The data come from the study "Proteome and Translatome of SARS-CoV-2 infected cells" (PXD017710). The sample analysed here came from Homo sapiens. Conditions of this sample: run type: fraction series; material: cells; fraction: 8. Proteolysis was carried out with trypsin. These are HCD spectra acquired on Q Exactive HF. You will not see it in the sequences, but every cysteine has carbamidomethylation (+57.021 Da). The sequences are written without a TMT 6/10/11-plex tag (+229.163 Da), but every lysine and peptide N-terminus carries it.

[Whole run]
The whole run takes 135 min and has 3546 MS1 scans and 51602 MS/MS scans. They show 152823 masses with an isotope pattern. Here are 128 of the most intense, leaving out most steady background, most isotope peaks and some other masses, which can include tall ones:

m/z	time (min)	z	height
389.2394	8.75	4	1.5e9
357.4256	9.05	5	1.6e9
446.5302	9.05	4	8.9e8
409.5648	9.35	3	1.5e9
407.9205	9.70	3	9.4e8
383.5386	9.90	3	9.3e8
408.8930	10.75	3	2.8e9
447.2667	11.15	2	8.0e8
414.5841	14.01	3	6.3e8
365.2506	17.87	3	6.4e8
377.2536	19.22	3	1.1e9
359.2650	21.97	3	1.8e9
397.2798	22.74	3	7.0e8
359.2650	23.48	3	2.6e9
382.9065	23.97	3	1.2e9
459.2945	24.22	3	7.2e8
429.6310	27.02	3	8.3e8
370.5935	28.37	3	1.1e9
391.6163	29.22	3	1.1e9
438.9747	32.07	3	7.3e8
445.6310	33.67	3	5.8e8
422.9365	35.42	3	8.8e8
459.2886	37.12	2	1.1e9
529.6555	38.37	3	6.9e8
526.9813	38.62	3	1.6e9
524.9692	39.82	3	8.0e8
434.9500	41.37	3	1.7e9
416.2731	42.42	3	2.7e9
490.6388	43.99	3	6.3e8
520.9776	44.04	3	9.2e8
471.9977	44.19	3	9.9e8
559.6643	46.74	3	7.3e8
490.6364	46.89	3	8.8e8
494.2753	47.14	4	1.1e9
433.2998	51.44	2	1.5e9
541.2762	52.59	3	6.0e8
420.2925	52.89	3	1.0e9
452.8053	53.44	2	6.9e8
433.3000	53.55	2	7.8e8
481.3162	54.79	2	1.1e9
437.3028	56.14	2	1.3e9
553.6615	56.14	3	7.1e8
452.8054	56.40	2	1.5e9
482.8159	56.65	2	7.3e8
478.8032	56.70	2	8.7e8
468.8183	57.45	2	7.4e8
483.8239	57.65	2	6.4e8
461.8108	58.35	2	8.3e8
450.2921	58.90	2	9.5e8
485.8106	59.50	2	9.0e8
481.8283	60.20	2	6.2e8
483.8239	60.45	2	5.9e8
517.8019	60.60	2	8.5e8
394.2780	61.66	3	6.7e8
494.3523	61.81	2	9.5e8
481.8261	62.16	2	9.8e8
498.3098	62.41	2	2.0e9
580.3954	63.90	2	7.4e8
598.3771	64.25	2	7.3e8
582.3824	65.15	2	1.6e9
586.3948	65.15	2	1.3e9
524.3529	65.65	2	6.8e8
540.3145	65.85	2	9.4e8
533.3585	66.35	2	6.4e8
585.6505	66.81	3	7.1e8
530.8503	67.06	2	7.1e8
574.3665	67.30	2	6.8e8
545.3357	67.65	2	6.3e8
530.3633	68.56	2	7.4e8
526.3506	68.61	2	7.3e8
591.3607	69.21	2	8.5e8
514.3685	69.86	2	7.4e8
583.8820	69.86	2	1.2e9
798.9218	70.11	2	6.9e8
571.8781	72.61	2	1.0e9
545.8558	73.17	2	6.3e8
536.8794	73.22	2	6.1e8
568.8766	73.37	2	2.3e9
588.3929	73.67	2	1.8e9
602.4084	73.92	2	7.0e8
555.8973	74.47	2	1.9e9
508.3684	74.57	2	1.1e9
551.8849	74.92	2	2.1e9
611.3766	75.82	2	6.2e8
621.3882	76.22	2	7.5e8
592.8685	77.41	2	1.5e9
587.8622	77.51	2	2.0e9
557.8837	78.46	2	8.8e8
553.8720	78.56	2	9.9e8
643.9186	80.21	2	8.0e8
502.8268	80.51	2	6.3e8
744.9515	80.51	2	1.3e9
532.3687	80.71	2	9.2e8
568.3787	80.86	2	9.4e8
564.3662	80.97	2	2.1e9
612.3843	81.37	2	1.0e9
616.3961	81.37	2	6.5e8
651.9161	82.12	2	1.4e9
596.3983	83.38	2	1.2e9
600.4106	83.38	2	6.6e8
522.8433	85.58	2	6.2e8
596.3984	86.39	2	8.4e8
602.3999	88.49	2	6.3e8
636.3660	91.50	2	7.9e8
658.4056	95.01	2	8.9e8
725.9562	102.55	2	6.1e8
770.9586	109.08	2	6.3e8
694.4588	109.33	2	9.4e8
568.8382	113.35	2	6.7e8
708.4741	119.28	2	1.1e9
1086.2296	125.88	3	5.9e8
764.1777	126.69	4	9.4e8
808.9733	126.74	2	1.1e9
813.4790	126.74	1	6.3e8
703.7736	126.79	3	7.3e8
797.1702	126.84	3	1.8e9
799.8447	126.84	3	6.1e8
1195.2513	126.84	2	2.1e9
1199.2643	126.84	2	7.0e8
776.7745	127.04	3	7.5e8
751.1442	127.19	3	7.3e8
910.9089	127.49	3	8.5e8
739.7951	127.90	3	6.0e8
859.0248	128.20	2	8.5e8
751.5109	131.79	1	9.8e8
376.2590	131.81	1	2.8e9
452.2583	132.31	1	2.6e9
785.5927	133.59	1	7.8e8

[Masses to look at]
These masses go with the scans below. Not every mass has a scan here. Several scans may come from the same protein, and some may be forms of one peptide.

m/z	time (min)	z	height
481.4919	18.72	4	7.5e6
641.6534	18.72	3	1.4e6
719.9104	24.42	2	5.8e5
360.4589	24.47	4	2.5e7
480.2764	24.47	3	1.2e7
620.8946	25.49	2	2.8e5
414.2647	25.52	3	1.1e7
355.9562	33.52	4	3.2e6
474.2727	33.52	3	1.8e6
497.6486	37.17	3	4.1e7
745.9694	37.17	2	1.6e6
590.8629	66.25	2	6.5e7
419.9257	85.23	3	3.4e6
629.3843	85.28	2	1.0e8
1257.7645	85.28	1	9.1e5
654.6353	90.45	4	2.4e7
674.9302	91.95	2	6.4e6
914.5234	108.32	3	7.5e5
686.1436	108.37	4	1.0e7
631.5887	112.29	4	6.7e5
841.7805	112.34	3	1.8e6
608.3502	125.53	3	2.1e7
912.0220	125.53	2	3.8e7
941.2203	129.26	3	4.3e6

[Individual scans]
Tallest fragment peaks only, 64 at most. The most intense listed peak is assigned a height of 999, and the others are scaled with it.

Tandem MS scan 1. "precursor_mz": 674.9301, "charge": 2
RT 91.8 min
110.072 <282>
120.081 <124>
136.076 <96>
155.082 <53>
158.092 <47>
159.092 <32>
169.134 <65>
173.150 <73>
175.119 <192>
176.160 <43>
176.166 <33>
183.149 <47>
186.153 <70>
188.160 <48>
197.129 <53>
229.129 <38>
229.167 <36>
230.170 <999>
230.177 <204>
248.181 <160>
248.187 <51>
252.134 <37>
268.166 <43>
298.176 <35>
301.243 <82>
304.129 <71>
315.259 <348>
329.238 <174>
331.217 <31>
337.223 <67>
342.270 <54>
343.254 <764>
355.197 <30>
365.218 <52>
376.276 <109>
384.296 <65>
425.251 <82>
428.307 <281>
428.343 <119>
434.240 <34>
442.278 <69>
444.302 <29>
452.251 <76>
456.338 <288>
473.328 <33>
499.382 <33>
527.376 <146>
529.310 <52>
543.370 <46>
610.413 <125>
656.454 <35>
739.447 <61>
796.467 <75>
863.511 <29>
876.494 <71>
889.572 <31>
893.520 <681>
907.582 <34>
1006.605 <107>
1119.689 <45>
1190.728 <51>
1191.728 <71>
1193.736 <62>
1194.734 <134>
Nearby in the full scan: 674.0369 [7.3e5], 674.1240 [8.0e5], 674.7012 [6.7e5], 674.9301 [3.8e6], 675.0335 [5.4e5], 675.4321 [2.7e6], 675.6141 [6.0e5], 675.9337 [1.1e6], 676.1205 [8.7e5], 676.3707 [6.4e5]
Assigned peaks: y1 175.119, y4 442.278, y5 529.310, y7 739.447, y8 796.467, y9 893.520, y10 1006.605, b1 343.254, b2 456.338, b4 610.413, b7 907.582, y1-NH3 158.092, y2-NH3 229.129, y4-NH3 425.251, y9-NH3 876.494, b7-H2O 889.572, a1 315.259, a2 428.343, int PG 155.082, int PV-CO 169.134, int PV 197.129, int PGP 252.134, int IPG 268.166, int PLS 298.176, int GPLS 355.197, int IPGP 365.218, int PGPLS 452.251, whole tag 230.170
Proposed peptides:
#1 LIPGPLSPVAR: 99%

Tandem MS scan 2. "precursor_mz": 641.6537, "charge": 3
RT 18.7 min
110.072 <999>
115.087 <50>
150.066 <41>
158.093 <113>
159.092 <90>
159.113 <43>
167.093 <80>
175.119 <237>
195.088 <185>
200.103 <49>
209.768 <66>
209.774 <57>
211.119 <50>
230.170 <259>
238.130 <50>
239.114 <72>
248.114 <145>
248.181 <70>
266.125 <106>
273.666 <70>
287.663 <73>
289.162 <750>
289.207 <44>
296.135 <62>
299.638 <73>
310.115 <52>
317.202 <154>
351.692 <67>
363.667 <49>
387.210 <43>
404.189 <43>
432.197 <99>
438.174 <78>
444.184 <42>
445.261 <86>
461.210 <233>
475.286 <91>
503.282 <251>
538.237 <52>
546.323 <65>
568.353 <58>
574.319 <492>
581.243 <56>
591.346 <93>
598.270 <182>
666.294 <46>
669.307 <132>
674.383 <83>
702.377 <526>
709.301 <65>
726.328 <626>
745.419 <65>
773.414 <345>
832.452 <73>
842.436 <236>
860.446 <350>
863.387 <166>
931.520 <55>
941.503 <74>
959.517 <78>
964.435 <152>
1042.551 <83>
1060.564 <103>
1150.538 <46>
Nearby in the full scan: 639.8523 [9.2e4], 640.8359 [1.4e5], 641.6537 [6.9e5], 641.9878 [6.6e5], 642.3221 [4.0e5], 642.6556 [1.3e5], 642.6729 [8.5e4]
Assigned peaks: y1 175.119, y3 289.162, y4 404.189, y5 461.210, y6 598.270, y6++ 299.638, y7 669.307, y8 726.328, y8++ 363.667, y9 863.387, y9++ 432.197, y10 964.435, y12 1150.538, b1 317.202, b2 503.282, b3 574.319, b4 702.377, b5 773.414, b6 860.446, b7 959.517, b8 1060.564, y1-NH3 158.093, y5-NH3 444.184, y6-NH3 581.243, y8-NH3 709.301, b6-H2O 842.436, b7-H2O 941.503, b8-H2O 1042.551, a1 289.207, a2 475.286, a3 546.323, a4 674.383, a5 745.419, a6 832.452, a7 931.520, int HG-CO 167.093, int HG 195.088, int AQ 200.103, int TH-CO 211.119, int TH 239.114, int HGA 266.125, int THG 296.135, int HGD 310.115, imm. H 110.072, imm. W 159.092, whole tag 230.170
Proposed peptides:
#1 SWAQASVTHGAHGDGGR: 99%

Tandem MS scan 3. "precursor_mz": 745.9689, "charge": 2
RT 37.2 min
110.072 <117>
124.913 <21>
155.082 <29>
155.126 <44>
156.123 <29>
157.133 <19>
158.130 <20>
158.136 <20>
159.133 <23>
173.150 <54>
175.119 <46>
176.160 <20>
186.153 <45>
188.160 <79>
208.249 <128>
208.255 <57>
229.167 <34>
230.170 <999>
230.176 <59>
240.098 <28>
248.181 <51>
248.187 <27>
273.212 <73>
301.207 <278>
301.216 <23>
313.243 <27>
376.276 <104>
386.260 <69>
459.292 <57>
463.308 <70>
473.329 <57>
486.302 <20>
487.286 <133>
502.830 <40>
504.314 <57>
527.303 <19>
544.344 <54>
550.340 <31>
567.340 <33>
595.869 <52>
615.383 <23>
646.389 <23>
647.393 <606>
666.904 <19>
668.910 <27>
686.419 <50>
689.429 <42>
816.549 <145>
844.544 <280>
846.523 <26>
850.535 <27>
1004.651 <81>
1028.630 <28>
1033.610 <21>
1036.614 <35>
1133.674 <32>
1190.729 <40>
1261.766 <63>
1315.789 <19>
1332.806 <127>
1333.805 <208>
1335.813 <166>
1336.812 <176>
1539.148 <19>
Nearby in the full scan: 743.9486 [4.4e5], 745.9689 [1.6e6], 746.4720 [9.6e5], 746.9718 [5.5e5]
Assigned peaks: y1 376.276, y2 463.308, y3 550.340, y4 647.393, y5 1004.651, y5++ 502.830, y6 1190.729, y6++ 595.869, b1 301.207, b2 487.286, b3 844.544, b5 1028.630, a1 273.212, a2 459.292, a3 816.549, whole tag 230.170
Proposed peptides:
#1 AWKPSSK: 99%

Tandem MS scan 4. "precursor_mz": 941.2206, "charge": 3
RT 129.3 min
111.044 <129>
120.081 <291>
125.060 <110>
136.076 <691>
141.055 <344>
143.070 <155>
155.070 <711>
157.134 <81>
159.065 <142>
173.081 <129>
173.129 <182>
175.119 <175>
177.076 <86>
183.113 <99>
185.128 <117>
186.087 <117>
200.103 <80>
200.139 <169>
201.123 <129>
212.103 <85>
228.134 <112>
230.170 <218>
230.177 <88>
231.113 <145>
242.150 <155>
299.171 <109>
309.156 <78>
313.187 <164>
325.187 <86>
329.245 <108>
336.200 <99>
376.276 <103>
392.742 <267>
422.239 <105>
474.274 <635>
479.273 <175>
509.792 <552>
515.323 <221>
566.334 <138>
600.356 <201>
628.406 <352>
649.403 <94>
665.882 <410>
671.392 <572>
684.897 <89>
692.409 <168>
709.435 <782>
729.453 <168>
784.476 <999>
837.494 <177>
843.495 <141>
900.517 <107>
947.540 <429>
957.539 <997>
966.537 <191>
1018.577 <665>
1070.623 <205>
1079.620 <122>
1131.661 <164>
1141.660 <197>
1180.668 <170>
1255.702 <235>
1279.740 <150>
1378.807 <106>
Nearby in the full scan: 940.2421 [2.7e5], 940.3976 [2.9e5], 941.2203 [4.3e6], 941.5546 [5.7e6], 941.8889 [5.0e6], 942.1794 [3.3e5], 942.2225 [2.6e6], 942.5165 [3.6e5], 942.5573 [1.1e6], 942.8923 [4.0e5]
Assigned peaks: y1 175.119, y6 709.435, y7 837.494, y8 966.537, y9 1079.620, y10 1180.668, y11 1279.740, y12 1378.807, b3 600.356, b4 671.392, b5 784.476, b6 947.540, b7 1018.577, b8 1131.661, y6-NH3 692.409, int PPN 309.156, int LQA 313.187, int PNL 325.187, int PPNL 422.239, imm. Y 136.076, whole tag 230.170
Proposed peptides:
#1 ELQALYALQALVVTLEQPPNLLR: 99%

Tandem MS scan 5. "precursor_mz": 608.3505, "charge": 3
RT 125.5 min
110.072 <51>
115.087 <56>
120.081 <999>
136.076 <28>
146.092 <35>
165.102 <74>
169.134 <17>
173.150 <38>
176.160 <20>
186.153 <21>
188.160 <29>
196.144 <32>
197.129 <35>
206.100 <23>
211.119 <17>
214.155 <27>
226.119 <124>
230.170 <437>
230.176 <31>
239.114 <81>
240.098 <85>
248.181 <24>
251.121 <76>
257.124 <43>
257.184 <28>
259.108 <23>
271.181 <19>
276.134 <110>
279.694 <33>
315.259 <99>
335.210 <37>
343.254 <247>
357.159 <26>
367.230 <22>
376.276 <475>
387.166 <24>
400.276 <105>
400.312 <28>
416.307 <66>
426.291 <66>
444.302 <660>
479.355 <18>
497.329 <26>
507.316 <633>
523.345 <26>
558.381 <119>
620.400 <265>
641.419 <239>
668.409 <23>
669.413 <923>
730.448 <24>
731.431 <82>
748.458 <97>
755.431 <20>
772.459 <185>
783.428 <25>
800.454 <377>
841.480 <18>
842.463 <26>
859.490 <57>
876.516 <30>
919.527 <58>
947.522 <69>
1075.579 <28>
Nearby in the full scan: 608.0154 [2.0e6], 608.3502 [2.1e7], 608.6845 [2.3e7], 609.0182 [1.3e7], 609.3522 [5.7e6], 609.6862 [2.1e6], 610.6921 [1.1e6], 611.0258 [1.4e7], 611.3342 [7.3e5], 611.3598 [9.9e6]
Assigned peaks: y1 376.276, y2 507.316, y3 620.400, y4 748.458, y5 876.516, b1 343.254, b2 444.302, b4 669.413, b5 800.454, b6 947.522, b7 1075.579, y4-H2O 730.448, y4-NH3 731.431, y5-NH3 859.490, b2-H2O 426.291, b3-H2O 523.345, b5-NH3 783.428, a1 315.259, a2 416.307, a4 641.419, a5 772.459, a6 919.527, int PQ 226.119, int QQ 257.124, int FQ 276.134, int PQM 357.159, imm. F 120.081, whole tag 230.170
Proposed peptides:
#1 LTPQMFQQLMK: 99%

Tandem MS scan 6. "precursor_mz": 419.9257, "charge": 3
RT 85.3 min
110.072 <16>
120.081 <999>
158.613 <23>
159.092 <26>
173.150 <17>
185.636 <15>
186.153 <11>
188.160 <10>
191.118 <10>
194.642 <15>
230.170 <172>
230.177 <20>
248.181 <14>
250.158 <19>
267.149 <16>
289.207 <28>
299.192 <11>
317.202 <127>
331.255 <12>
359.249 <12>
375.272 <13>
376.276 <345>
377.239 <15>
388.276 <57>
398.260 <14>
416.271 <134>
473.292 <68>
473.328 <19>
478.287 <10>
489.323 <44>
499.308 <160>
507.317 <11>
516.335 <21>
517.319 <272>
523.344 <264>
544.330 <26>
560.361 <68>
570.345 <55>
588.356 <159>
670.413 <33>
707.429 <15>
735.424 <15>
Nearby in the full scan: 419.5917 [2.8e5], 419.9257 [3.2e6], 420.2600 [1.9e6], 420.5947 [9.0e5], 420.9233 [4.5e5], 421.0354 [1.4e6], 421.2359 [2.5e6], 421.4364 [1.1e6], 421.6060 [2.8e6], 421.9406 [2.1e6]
Assigned peaks: y1 376.276, y2 523.344, y3 670.413, b1 317.202, b2 416.271, b3 517.319, b4 588.356, b5 735.424, y1-NH3 359.249, b2-H2O 398.260, b3-H2O 499.308, b4-H2O 570.345, a1 289.207, a2 388.276, a3 489.323, a4 560.361, a5 707.429, imm. F 120.081, whole tag 230.170
Proposed peptides:
#1 SVTAFFK: 99%

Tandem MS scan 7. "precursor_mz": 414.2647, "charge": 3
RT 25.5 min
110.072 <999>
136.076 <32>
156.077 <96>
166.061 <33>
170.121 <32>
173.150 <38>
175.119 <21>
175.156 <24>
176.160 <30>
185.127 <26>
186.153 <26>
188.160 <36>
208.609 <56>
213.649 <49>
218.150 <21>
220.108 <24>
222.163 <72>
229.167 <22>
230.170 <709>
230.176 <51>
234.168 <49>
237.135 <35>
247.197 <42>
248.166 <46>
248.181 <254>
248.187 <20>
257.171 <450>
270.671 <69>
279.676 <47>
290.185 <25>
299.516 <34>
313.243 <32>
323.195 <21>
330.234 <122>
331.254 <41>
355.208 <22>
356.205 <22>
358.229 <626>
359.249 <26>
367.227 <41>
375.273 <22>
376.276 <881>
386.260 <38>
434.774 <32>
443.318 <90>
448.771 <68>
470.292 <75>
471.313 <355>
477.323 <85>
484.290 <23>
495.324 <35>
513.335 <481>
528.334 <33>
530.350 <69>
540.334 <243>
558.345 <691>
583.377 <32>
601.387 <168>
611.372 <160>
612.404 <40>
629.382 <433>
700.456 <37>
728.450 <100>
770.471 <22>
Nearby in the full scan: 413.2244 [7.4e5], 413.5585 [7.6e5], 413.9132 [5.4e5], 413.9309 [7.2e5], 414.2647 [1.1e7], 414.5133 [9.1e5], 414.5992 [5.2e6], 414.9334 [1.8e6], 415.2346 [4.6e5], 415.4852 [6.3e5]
Assigned peaks: y1 376.276, y2 513.335, y2++ 257.171, y3 612.404, y5 770.471, b1 358.229, b2 471.313, b3 558.345, b4 629.382, b5 728.450, y1-NH3 359.249, y2-H2O 495.324, b3-H2O 540.334, b4-H2O 611.372, a1 330.234, a2 443.318, a3 530.350, a4 601.387, a5 700.456, int VH 237.135, imm. H 110.072, whole tag 230.170
Proposed peptides:
#1 QISAVHK: 99%

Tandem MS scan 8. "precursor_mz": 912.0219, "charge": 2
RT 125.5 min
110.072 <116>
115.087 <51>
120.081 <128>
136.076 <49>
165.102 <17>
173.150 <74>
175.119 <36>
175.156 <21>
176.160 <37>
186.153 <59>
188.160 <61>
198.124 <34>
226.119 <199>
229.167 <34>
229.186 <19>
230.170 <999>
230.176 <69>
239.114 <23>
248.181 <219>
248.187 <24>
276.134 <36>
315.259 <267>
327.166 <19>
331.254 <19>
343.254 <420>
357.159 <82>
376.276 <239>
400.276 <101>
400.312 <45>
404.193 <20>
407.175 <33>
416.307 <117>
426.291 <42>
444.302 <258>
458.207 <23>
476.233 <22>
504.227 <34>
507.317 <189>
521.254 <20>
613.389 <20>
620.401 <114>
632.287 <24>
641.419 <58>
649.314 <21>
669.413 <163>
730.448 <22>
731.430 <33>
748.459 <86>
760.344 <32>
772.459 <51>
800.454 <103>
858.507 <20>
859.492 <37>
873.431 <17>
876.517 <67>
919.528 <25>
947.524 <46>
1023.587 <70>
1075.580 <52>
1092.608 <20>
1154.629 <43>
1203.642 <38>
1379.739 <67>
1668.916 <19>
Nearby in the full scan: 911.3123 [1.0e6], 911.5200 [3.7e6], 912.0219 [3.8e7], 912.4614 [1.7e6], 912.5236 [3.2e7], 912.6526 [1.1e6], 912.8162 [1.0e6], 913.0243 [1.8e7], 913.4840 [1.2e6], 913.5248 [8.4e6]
The same neutral mass as scan 5, at another charge and at about the same time. Shared peaks include that scan's b5, b6, b7, y1, y2, y3, y4 and y5.
Assigned peaks: y1 376.276, y2 507.317, y3 620.401, y4 748.459, y5 876.517, y6 1023.587, y7 1154.629, y9 1379.739, b1 343.254, b2 444.302, b4 669.413, b5 800.454, b6 947.524, b7 1075.580, b8 1203.642, y4-H2O 730.448, y4-NH3 731.430, y5-NH3 859.492, b2-H2O 426.291, a1 315.259, a2 416.307, a4 641.419, a5 772.459, a6 919.528, int PQ-CO 198.124, int PQ 226.119, int FQ 276.134, int TPQ 327.166, int PQM 357.159, int FQQ 404.193, int QMF 407.175, int TPQM 458.207, int PQMF 504.227, int PQMFQ 632.287, int PQMFQQ 760.344, imm. F 120.081, whole tag 230.170
Proposed peptides:
#1 LTPQMFQQLMK: 99%

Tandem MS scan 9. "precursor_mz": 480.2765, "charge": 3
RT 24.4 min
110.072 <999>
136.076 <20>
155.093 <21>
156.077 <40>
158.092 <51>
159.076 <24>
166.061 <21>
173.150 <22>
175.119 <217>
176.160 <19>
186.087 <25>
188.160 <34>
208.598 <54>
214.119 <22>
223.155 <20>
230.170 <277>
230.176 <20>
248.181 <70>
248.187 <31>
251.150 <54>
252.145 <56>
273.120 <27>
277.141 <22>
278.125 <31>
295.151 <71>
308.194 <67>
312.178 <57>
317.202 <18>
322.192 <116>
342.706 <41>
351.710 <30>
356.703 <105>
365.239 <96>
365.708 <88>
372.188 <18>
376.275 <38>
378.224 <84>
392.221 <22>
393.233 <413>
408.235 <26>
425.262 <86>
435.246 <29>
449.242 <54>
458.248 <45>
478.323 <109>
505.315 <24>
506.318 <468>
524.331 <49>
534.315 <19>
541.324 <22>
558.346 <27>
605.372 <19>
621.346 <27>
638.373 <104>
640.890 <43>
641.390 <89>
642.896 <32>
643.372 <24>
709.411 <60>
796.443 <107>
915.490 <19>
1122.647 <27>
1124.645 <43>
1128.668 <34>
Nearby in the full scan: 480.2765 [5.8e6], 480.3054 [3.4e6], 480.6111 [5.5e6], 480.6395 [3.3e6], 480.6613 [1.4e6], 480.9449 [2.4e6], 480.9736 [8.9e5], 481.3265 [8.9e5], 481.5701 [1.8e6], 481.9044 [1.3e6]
Assigned peaks: y1 175.119, y2 312.178, y3 425.262, y4 524.331, y5 638.373, y6 709.411, y7 796.443, b1 393.233, b2 506.318, b3 643.372, b3++ 322.192, b4++ 365.708, b6 915.490, b6++ 458.248, y1-NH3 158.092, y2-NH3 295.151, y3-NH3 408.235, y5-NH3 621.346, b4-H2O++ 356.703, b5-H2O++ 392.221, b6-H2O++ 449.242, a1 365.239, a2 478.323, int SA 159.076, int AN 186.087, int NV 214.119, int IH-CO 223.155, int IH 251.150, int SAN 273.120, int SANV 372.188, imm. H 110.072, imm. Y 136.076, whole tag 230.170
Proposed peptides:
#1 YIHSANVLHR: 99%

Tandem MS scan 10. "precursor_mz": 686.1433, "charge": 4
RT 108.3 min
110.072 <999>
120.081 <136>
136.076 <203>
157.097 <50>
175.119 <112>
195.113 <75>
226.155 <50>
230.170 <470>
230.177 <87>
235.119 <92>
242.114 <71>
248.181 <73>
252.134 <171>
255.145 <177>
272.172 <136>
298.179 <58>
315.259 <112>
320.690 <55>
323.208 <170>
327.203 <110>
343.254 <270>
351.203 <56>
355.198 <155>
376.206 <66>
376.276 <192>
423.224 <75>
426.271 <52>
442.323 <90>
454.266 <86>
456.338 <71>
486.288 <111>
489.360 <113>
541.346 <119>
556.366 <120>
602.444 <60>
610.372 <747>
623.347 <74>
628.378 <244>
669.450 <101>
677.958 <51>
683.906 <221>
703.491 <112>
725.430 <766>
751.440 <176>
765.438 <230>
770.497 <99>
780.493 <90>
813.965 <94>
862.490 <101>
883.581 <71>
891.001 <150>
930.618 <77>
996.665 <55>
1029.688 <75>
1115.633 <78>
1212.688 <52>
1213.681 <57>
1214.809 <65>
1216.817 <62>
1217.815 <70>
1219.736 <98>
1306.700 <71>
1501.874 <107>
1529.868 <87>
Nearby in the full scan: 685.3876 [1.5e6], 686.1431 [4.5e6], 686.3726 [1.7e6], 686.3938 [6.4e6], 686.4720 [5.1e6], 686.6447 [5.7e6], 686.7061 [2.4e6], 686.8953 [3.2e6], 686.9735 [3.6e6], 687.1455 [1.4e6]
Assigned peaks: y1 175.119, y2 272.172, y5 541.346, y6 628.378, y7 725.430, y8 862.490, y11 1115.633, y12 1212.688, b1 343.254, b2 456.338, b9 1219.736, b9++ 610.372, b10++ 683.906, b11 1529.868, b11++ 765.438, b12++ 813.965, b14++ 891.001, y2-NH3 255.145, b5-NH3 780.493, a1 315.259, a11 1501.874, int GV 157.097, int PP 195.113, int HP 235.119, int PSG 242.114, int PPG 252.134, int PPGV 351.203, int PSGL 355.198, int PPLD 423.224, int PSGLV 454.266, imm. H 110.072, imm. F 120.081, imm. Y 136.076, whole tag 230.170, y12 13C 1213.681
Proposed peptides:
#1 LLQGRPPLDFYPPGVHPSGLVPR: 99%

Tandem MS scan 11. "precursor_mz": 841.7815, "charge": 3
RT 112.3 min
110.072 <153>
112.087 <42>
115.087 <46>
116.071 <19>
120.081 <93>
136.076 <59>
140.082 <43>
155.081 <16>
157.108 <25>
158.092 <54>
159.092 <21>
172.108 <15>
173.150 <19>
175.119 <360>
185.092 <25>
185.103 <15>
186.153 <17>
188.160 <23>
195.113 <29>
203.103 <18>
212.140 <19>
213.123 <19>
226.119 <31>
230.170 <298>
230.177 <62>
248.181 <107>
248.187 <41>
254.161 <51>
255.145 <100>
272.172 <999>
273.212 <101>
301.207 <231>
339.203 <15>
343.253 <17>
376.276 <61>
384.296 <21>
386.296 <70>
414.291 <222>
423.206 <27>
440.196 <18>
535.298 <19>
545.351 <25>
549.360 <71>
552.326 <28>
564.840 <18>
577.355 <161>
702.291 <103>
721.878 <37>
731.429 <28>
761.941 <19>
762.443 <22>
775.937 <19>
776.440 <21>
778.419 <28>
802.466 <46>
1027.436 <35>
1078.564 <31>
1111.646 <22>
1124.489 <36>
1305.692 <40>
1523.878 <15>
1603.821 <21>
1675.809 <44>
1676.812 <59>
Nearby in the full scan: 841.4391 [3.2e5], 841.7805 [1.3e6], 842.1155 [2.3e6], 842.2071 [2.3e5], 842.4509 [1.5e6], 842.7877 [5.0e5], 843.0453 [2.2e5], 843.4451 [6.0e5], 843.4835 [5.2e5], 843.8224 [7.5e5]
Assigned peaks: y1 175.119, y2 272.172, b1 301.207, b2 414.291, b3 577.355, b5 731.429, b6 802.466, b9++ 564.840, b13++ 775.937, y1-H2O 157.108, y1-NH3 158.092, y2-H2O 254.161, y2-NH3 255.145, b9-NH3 1111.646, a1 273.212, a2 386.296, a3 549.360, int PG 155.081, int PP 195.113, int PGA 226.119, int PGAL 339.203, int PPPM 423.206, int PPMN 440.196, int PGALGR 552.326, int PPMNFD 702.291, imm. R-NH3 112.087, imm. F 120.081, imm. Y 136.076, whole tag 230.170, b13++ 13C 776.440
Proposed peptides:
#1 ALYPGALGRPPPMPPMNFDPR: 90%

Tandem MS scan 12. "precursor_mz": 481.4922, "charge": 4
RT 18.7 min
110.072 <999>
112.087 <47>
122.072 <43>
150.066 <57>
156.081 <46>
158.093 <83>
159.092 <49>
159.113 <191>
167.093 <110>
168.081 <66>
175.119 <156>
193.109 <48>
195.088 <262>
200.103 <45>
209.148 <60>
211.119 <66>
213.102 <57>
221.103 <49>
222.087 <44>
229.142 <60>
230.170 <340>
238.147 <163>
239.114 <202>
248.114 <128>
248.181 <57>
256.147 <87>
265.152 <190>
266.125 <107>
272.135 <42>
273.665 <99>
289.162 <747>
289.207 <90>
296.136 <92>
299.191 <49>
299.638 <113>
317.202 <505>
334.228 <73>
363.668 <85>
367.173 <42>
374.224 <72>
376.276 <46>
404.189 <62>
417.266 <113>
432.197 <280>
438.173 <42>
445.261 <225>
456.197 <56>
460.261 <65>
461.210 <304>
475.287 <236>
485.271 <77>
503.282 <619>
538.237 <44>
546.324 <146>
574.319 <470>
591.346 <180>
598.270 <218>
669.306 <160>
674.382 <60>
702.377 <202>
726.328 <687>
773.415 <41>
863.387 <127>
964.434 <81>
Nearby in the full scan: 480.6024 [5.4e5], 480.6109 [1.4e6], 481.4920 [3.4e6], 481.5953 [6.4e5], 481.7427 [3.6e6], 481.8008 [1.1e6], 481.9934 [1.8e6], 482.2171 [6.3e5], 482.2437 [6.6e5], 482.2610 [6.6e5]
The same neutral mass as scan 2, in a different charge state and at about the same time. The peaks in common include that scan's y6, y6++, y7, y8, y8++, y9, y9++ and y10.
Assigned peaks: y1 175.119, y3 289.162, y4 404.189, y5 461.210, y6 598.270, y6++ 299.638, y7 669.306, y8 726.328, y8++ 363.668, y9 863.387, y9++ 432.197, y10 964.434, b1 317.202, b2 503.282, b3 574.319, b4 702.377, b5 773.415, y1-NH3 158.093, y3-NH3 272.135, b2-H2O 485.271, a1 289.207, a2 475.287, a3 546.324, a4 674.382, int HG-CO 167.093, int HG 195.088, int AQ 200.103, int TH-CO 211.119, int TH-H2O 221.103, int TH 239.114, int HGA 266.125, int THG 296.136, int THGA 367.173, imm. H 110.072, imm. R-NH3 112.087, imm. W 159.092, whole tag 230.170
Proposed peptides:
#1 SWAQASVTHGAHGDGGR: 99%

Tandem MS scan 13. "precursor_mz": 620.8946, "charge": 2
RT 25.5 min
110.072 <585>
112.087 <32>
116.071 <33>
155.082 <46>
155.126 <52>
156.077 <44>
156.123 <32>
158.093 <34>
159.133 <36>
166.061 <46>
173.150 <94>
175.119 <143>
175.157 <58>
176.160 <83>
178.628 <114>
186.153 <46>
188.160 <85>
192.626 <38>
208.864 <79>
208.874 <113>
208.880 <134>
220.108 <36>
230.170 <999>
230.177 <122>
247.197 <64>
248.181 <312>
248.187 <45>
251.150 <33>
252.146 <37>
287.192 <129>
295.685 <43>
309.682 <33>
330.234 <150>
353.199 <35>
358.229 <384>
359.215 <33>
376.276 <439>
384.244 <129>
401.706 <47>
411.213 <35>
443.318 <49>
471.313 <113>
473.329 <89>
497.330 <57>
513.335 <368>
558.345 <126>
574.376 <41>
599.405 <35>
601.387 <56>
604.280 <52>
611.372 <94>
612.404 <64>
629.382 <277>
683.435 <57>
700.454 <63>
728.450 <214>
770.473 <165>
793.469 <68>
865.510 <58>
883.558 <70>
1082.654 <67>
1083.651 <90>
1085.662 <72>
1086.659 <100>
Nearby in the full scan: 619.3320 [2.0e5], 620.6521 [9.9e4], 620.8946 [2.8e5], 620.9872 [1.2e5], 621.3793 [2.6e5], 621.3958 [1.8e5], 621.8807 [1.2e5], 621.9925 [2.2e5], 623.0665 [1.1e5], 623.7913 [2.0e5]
The same neutral mass as scan 7, at another charge and at about the same time. The peaks in common include that scan's b2, b3, b4, b5, y1, y2, y3 and y5.
Assigned peaks: y1 376.276, y2 513.335, y3 612.404, y4 683.435, y5 770.473, y6 883.558, b1 358.229, b2 471.313, b3 558.345, b4 629.382, b5 728.450, b6 865.510, b4-H2O 611.372, a1 330.234, a2 443.318, a4 601.387, a5 700.454, imm. H 110.072, whole tag 230.170
Proposed peptides:
#1 QISAVHK: 99%

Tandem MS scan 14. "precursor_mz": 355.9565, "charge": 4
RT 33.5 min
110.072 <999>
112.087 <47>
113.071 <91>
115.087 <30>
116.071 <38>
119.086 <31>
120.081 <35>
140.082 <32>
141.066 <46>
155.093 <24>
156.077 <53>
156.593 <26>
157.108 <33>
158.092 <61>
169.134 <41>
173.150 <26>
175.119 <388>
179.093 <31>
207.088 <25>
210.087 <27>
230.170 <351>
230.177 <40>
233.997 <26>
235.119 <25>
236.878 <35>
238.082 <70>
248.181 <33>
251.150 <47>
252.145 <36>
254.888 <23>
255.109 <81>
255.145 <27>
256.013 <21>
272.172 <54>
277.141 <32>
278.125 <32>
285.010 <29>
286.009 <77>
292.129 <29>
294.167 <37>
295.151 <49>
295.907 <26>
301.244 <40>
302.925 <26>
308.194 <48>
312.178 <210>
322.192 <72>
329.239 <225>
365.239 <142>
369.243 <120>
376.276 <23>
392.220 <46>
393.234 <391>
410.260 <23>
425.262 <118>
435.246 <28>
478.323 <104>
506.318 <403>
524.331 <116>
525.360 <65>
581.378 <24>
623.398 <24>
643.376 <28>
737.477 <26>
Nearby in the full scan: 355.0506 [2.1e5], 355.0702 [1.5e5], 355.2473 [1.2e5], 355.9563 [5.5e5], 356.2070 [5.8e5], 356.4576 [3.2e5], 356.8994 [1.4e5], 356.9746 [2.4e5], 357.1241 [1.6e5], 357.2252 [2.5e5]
Against scan 9, the neutral mass is about 18.01 Da lighter. Shared peaks include scan 9's b1, b2, b3, b3++, y1, y2, y3 and y4.
Assigned peaks: y1 175.119, y2 312.178, y2++ 156.593, y3 425.262, y4 524.331, b1 393.234, b2 506.318, b3 643.376, b3++ 322.192, b5++ 392.220, y1-H2O 157.108, y1-NH3 158.092, y2-H2O 294.167, y2-NH3 295.151, a1 365.239, a2 478.323, int S(-18.01)A-CO 113.071, int S(-18.01)A 141.066, int HS(-18.01)-CO 179.093, int HS(-18.01) 207.088, int IH 251.150, int S(-18.01)AN 255.109, int HS(-18.01)A 278.125, imm. H 110.072, imm. R-NH3 112.087, whole tag 230.170
Proposed peptides:
#1 YIHS(-18.01)ANVLHR: 85%

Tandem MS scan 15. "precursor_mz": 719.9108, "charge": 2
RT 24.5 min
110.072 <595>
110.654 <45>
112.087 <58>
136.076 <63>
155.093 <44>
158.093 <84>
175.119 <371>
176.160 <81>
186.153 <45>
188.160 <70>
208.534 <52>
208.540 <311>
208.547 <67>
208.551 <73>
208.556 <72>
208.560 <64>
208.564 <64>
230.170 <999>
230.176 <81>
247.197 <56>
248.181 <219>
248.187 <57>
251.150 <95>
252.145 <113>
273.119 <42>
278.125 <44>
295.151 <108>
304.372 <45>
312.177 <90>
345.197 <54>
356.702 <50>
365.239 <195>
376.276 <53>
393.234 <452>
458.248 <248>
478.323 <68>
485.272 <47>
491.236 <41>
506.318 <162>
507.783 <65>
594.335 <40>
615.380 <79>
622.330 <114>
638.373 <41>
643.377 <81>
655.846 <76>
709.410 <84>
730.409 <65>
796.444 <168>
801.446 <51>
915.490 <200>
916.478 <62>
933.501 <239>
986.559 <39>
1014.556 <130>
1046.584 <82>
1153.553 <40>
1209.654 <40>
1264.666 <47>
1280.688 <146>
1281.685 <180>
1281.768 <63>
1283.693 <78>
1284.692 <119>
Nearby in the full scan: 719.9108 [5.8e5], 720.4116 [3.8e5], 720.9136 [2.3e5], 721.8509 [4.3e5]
Same neutral mass as scan 9, at another charge and at about the same time. Recurring here: that scan's b3, b6, b6++, y1, y2, y5, y6 and y7.
Assigned peaks: y1 175.119, y2 312.177, y5 638.373, y6 709.410, y7 796.444, y8 933.501, y9 1046.584, b1 393.234, b2 506.318, b3 643.377, b4 730.409, b5 801.446, b6 915.490, b6++ 458.248, b7 1014.556, b7++ 507.783, y1-NH3 158.093, y2-NH3 295.151, y8-NH3 916.478, a1 365.239, a2 478.323, a3 615.380, a7 986.559, int IH 251.150, int SAN 273.119, imm. H 110.072, imm. R-NH3 112.087, imm. Y 136.076, whole tag 230.170
Proposed peptides:
#1 YIHSANVLHR: 99%

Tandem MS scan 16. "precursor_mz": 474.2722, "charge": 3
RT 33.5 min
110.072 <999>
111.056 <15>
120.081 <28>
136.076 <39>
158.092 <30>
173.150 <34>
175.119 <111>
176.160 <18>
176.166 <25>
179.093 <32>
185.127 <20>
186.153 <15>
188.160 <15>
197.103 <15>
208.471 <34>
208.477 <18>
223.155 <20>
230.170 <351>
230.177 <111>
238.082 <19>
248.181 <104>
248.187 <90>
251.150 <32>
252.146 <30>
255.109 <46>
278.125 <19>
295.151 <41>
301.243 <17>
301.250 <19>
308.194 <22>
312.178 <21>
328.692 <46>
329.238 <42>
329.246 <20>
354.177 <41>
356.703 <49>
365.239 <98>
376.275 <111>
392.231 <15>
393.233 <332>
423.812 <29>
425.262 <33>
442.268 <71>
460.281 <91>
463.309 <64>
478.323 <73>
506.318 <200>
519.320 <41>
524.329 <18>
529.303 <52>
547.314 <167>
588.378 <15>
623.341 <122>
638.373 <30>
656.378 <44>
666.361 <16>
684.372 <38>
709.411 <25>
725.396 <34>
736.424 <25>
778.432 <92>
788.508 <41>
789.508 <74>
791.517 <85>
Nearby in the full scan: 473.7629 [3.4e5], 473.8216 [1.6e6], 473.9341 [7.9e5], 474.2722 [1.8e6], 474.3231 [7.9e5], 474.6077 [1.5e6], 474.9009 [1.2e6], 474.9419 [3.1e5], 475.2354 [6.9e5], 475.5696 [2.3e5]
Same neutral mass as scan 14, at another charge and at about the same time. Shared peaks include that scan's b1, b2, y1, y2, y3 and y4.
Assigned peaks: y1 175.119, y2 312.178, y3 425.262, y4 524.329, y5 638.373, y6 709.411, y7 778.432, b1 393.233, b2 506.318, b4++ 356.703, y1-NH3 158.092, y2-NH3 295.151, a1 365.239, a2 478.323, int IH-CO 223.155, int IH 251.150, int S(-18.01)AN 255.109, int HS(-18.01)A 278.125, int S(-18.01)ANV 354.177, imm. H 110.072, imm. Y 136.076, whole tag 230.170
Proposed peptides:
#1 YIHS(-18.01)ANVLHR: 90%

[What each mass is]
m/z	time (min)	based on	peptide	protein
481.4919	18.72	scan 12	SWAQASVTHGAHGDGGR	PRRC2A
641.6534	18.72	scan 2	SWAQASVTHGAHGDGGR	PRRC2A
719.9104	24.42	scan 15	YIHSANVLHR	MAPK1 (or a close relative)
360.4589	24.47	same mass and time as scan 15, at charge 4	YIHSANVLHR	MAPK1 (or a close relative)
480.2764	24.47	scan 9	YIHSANVLHR	MAPK1 (or a close relative)
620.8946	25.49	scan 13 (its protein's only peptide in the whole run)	QISAVHK	CCDC93 (rests on one peptide)
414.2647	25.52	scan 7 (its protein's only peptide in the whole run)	QISAVHK	CCDC93 (rests on one peptide)
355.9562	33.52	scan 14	YIHS(-18.01)ANVLHR	MAPK1 (or a close relative)
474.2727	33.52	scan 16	YIHS(-18.01)ANVLHR	MAPK1 (or a close relative)
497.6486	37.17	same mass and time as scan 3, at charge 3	AWKPSSK	EIF4G1
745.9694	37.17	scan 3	AWKPSSK	EIF4G1
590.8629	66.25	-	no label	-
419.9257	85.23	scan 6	SVTAFFK	EIF4G1
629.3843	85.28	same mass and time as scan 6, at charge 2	SVTAFFK	EIF4G1
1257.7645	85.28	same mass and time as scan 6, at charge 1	SVTAFFK	EIF4G1
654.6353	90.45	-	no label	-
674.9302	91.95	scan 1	LIPGPLSPVAR	PRRC2A
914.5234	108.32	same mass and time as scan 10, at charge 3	LLQGRPPLDFYPPGVHPSGLVPR	PRRC2A
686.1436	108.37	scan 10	LLQGRPPLDFYPPGVHPSGLVPR	PRRC2A
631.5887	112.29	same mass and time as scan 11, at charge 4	ALYPGALGRPPPMPPMNFDPR	PRRC2A
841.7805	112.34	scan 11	ALYPGALGRPPPMPPMNFDPR	PRRC2A
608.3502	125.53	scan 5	LTPQMFQQLMK	EIF4G1
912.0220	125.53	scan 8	LTPQMFQQLMK	EIF4G1
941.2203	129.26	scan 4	ELQALYALQALVVTLEQPPNLLR	EIF4G1

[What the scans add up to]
- Scans 1, 2, 10, 11 and 12: 4 peptides of Protein PRRC2A (PRRC2A, P48634). These scans cover residues 141-157, 702-722, 734-756 and 1213-1223 of its 2157 residues.
- Scans 3, 4, 5, 6 and 8: 4 peptides of Eukaryotic translation initiation factor 4 gamma 1 (EIF4G1, Q04637). These scans cover residues 733-739, 771-781, 1521-1543 and 1581-1587 of its 1599 residues.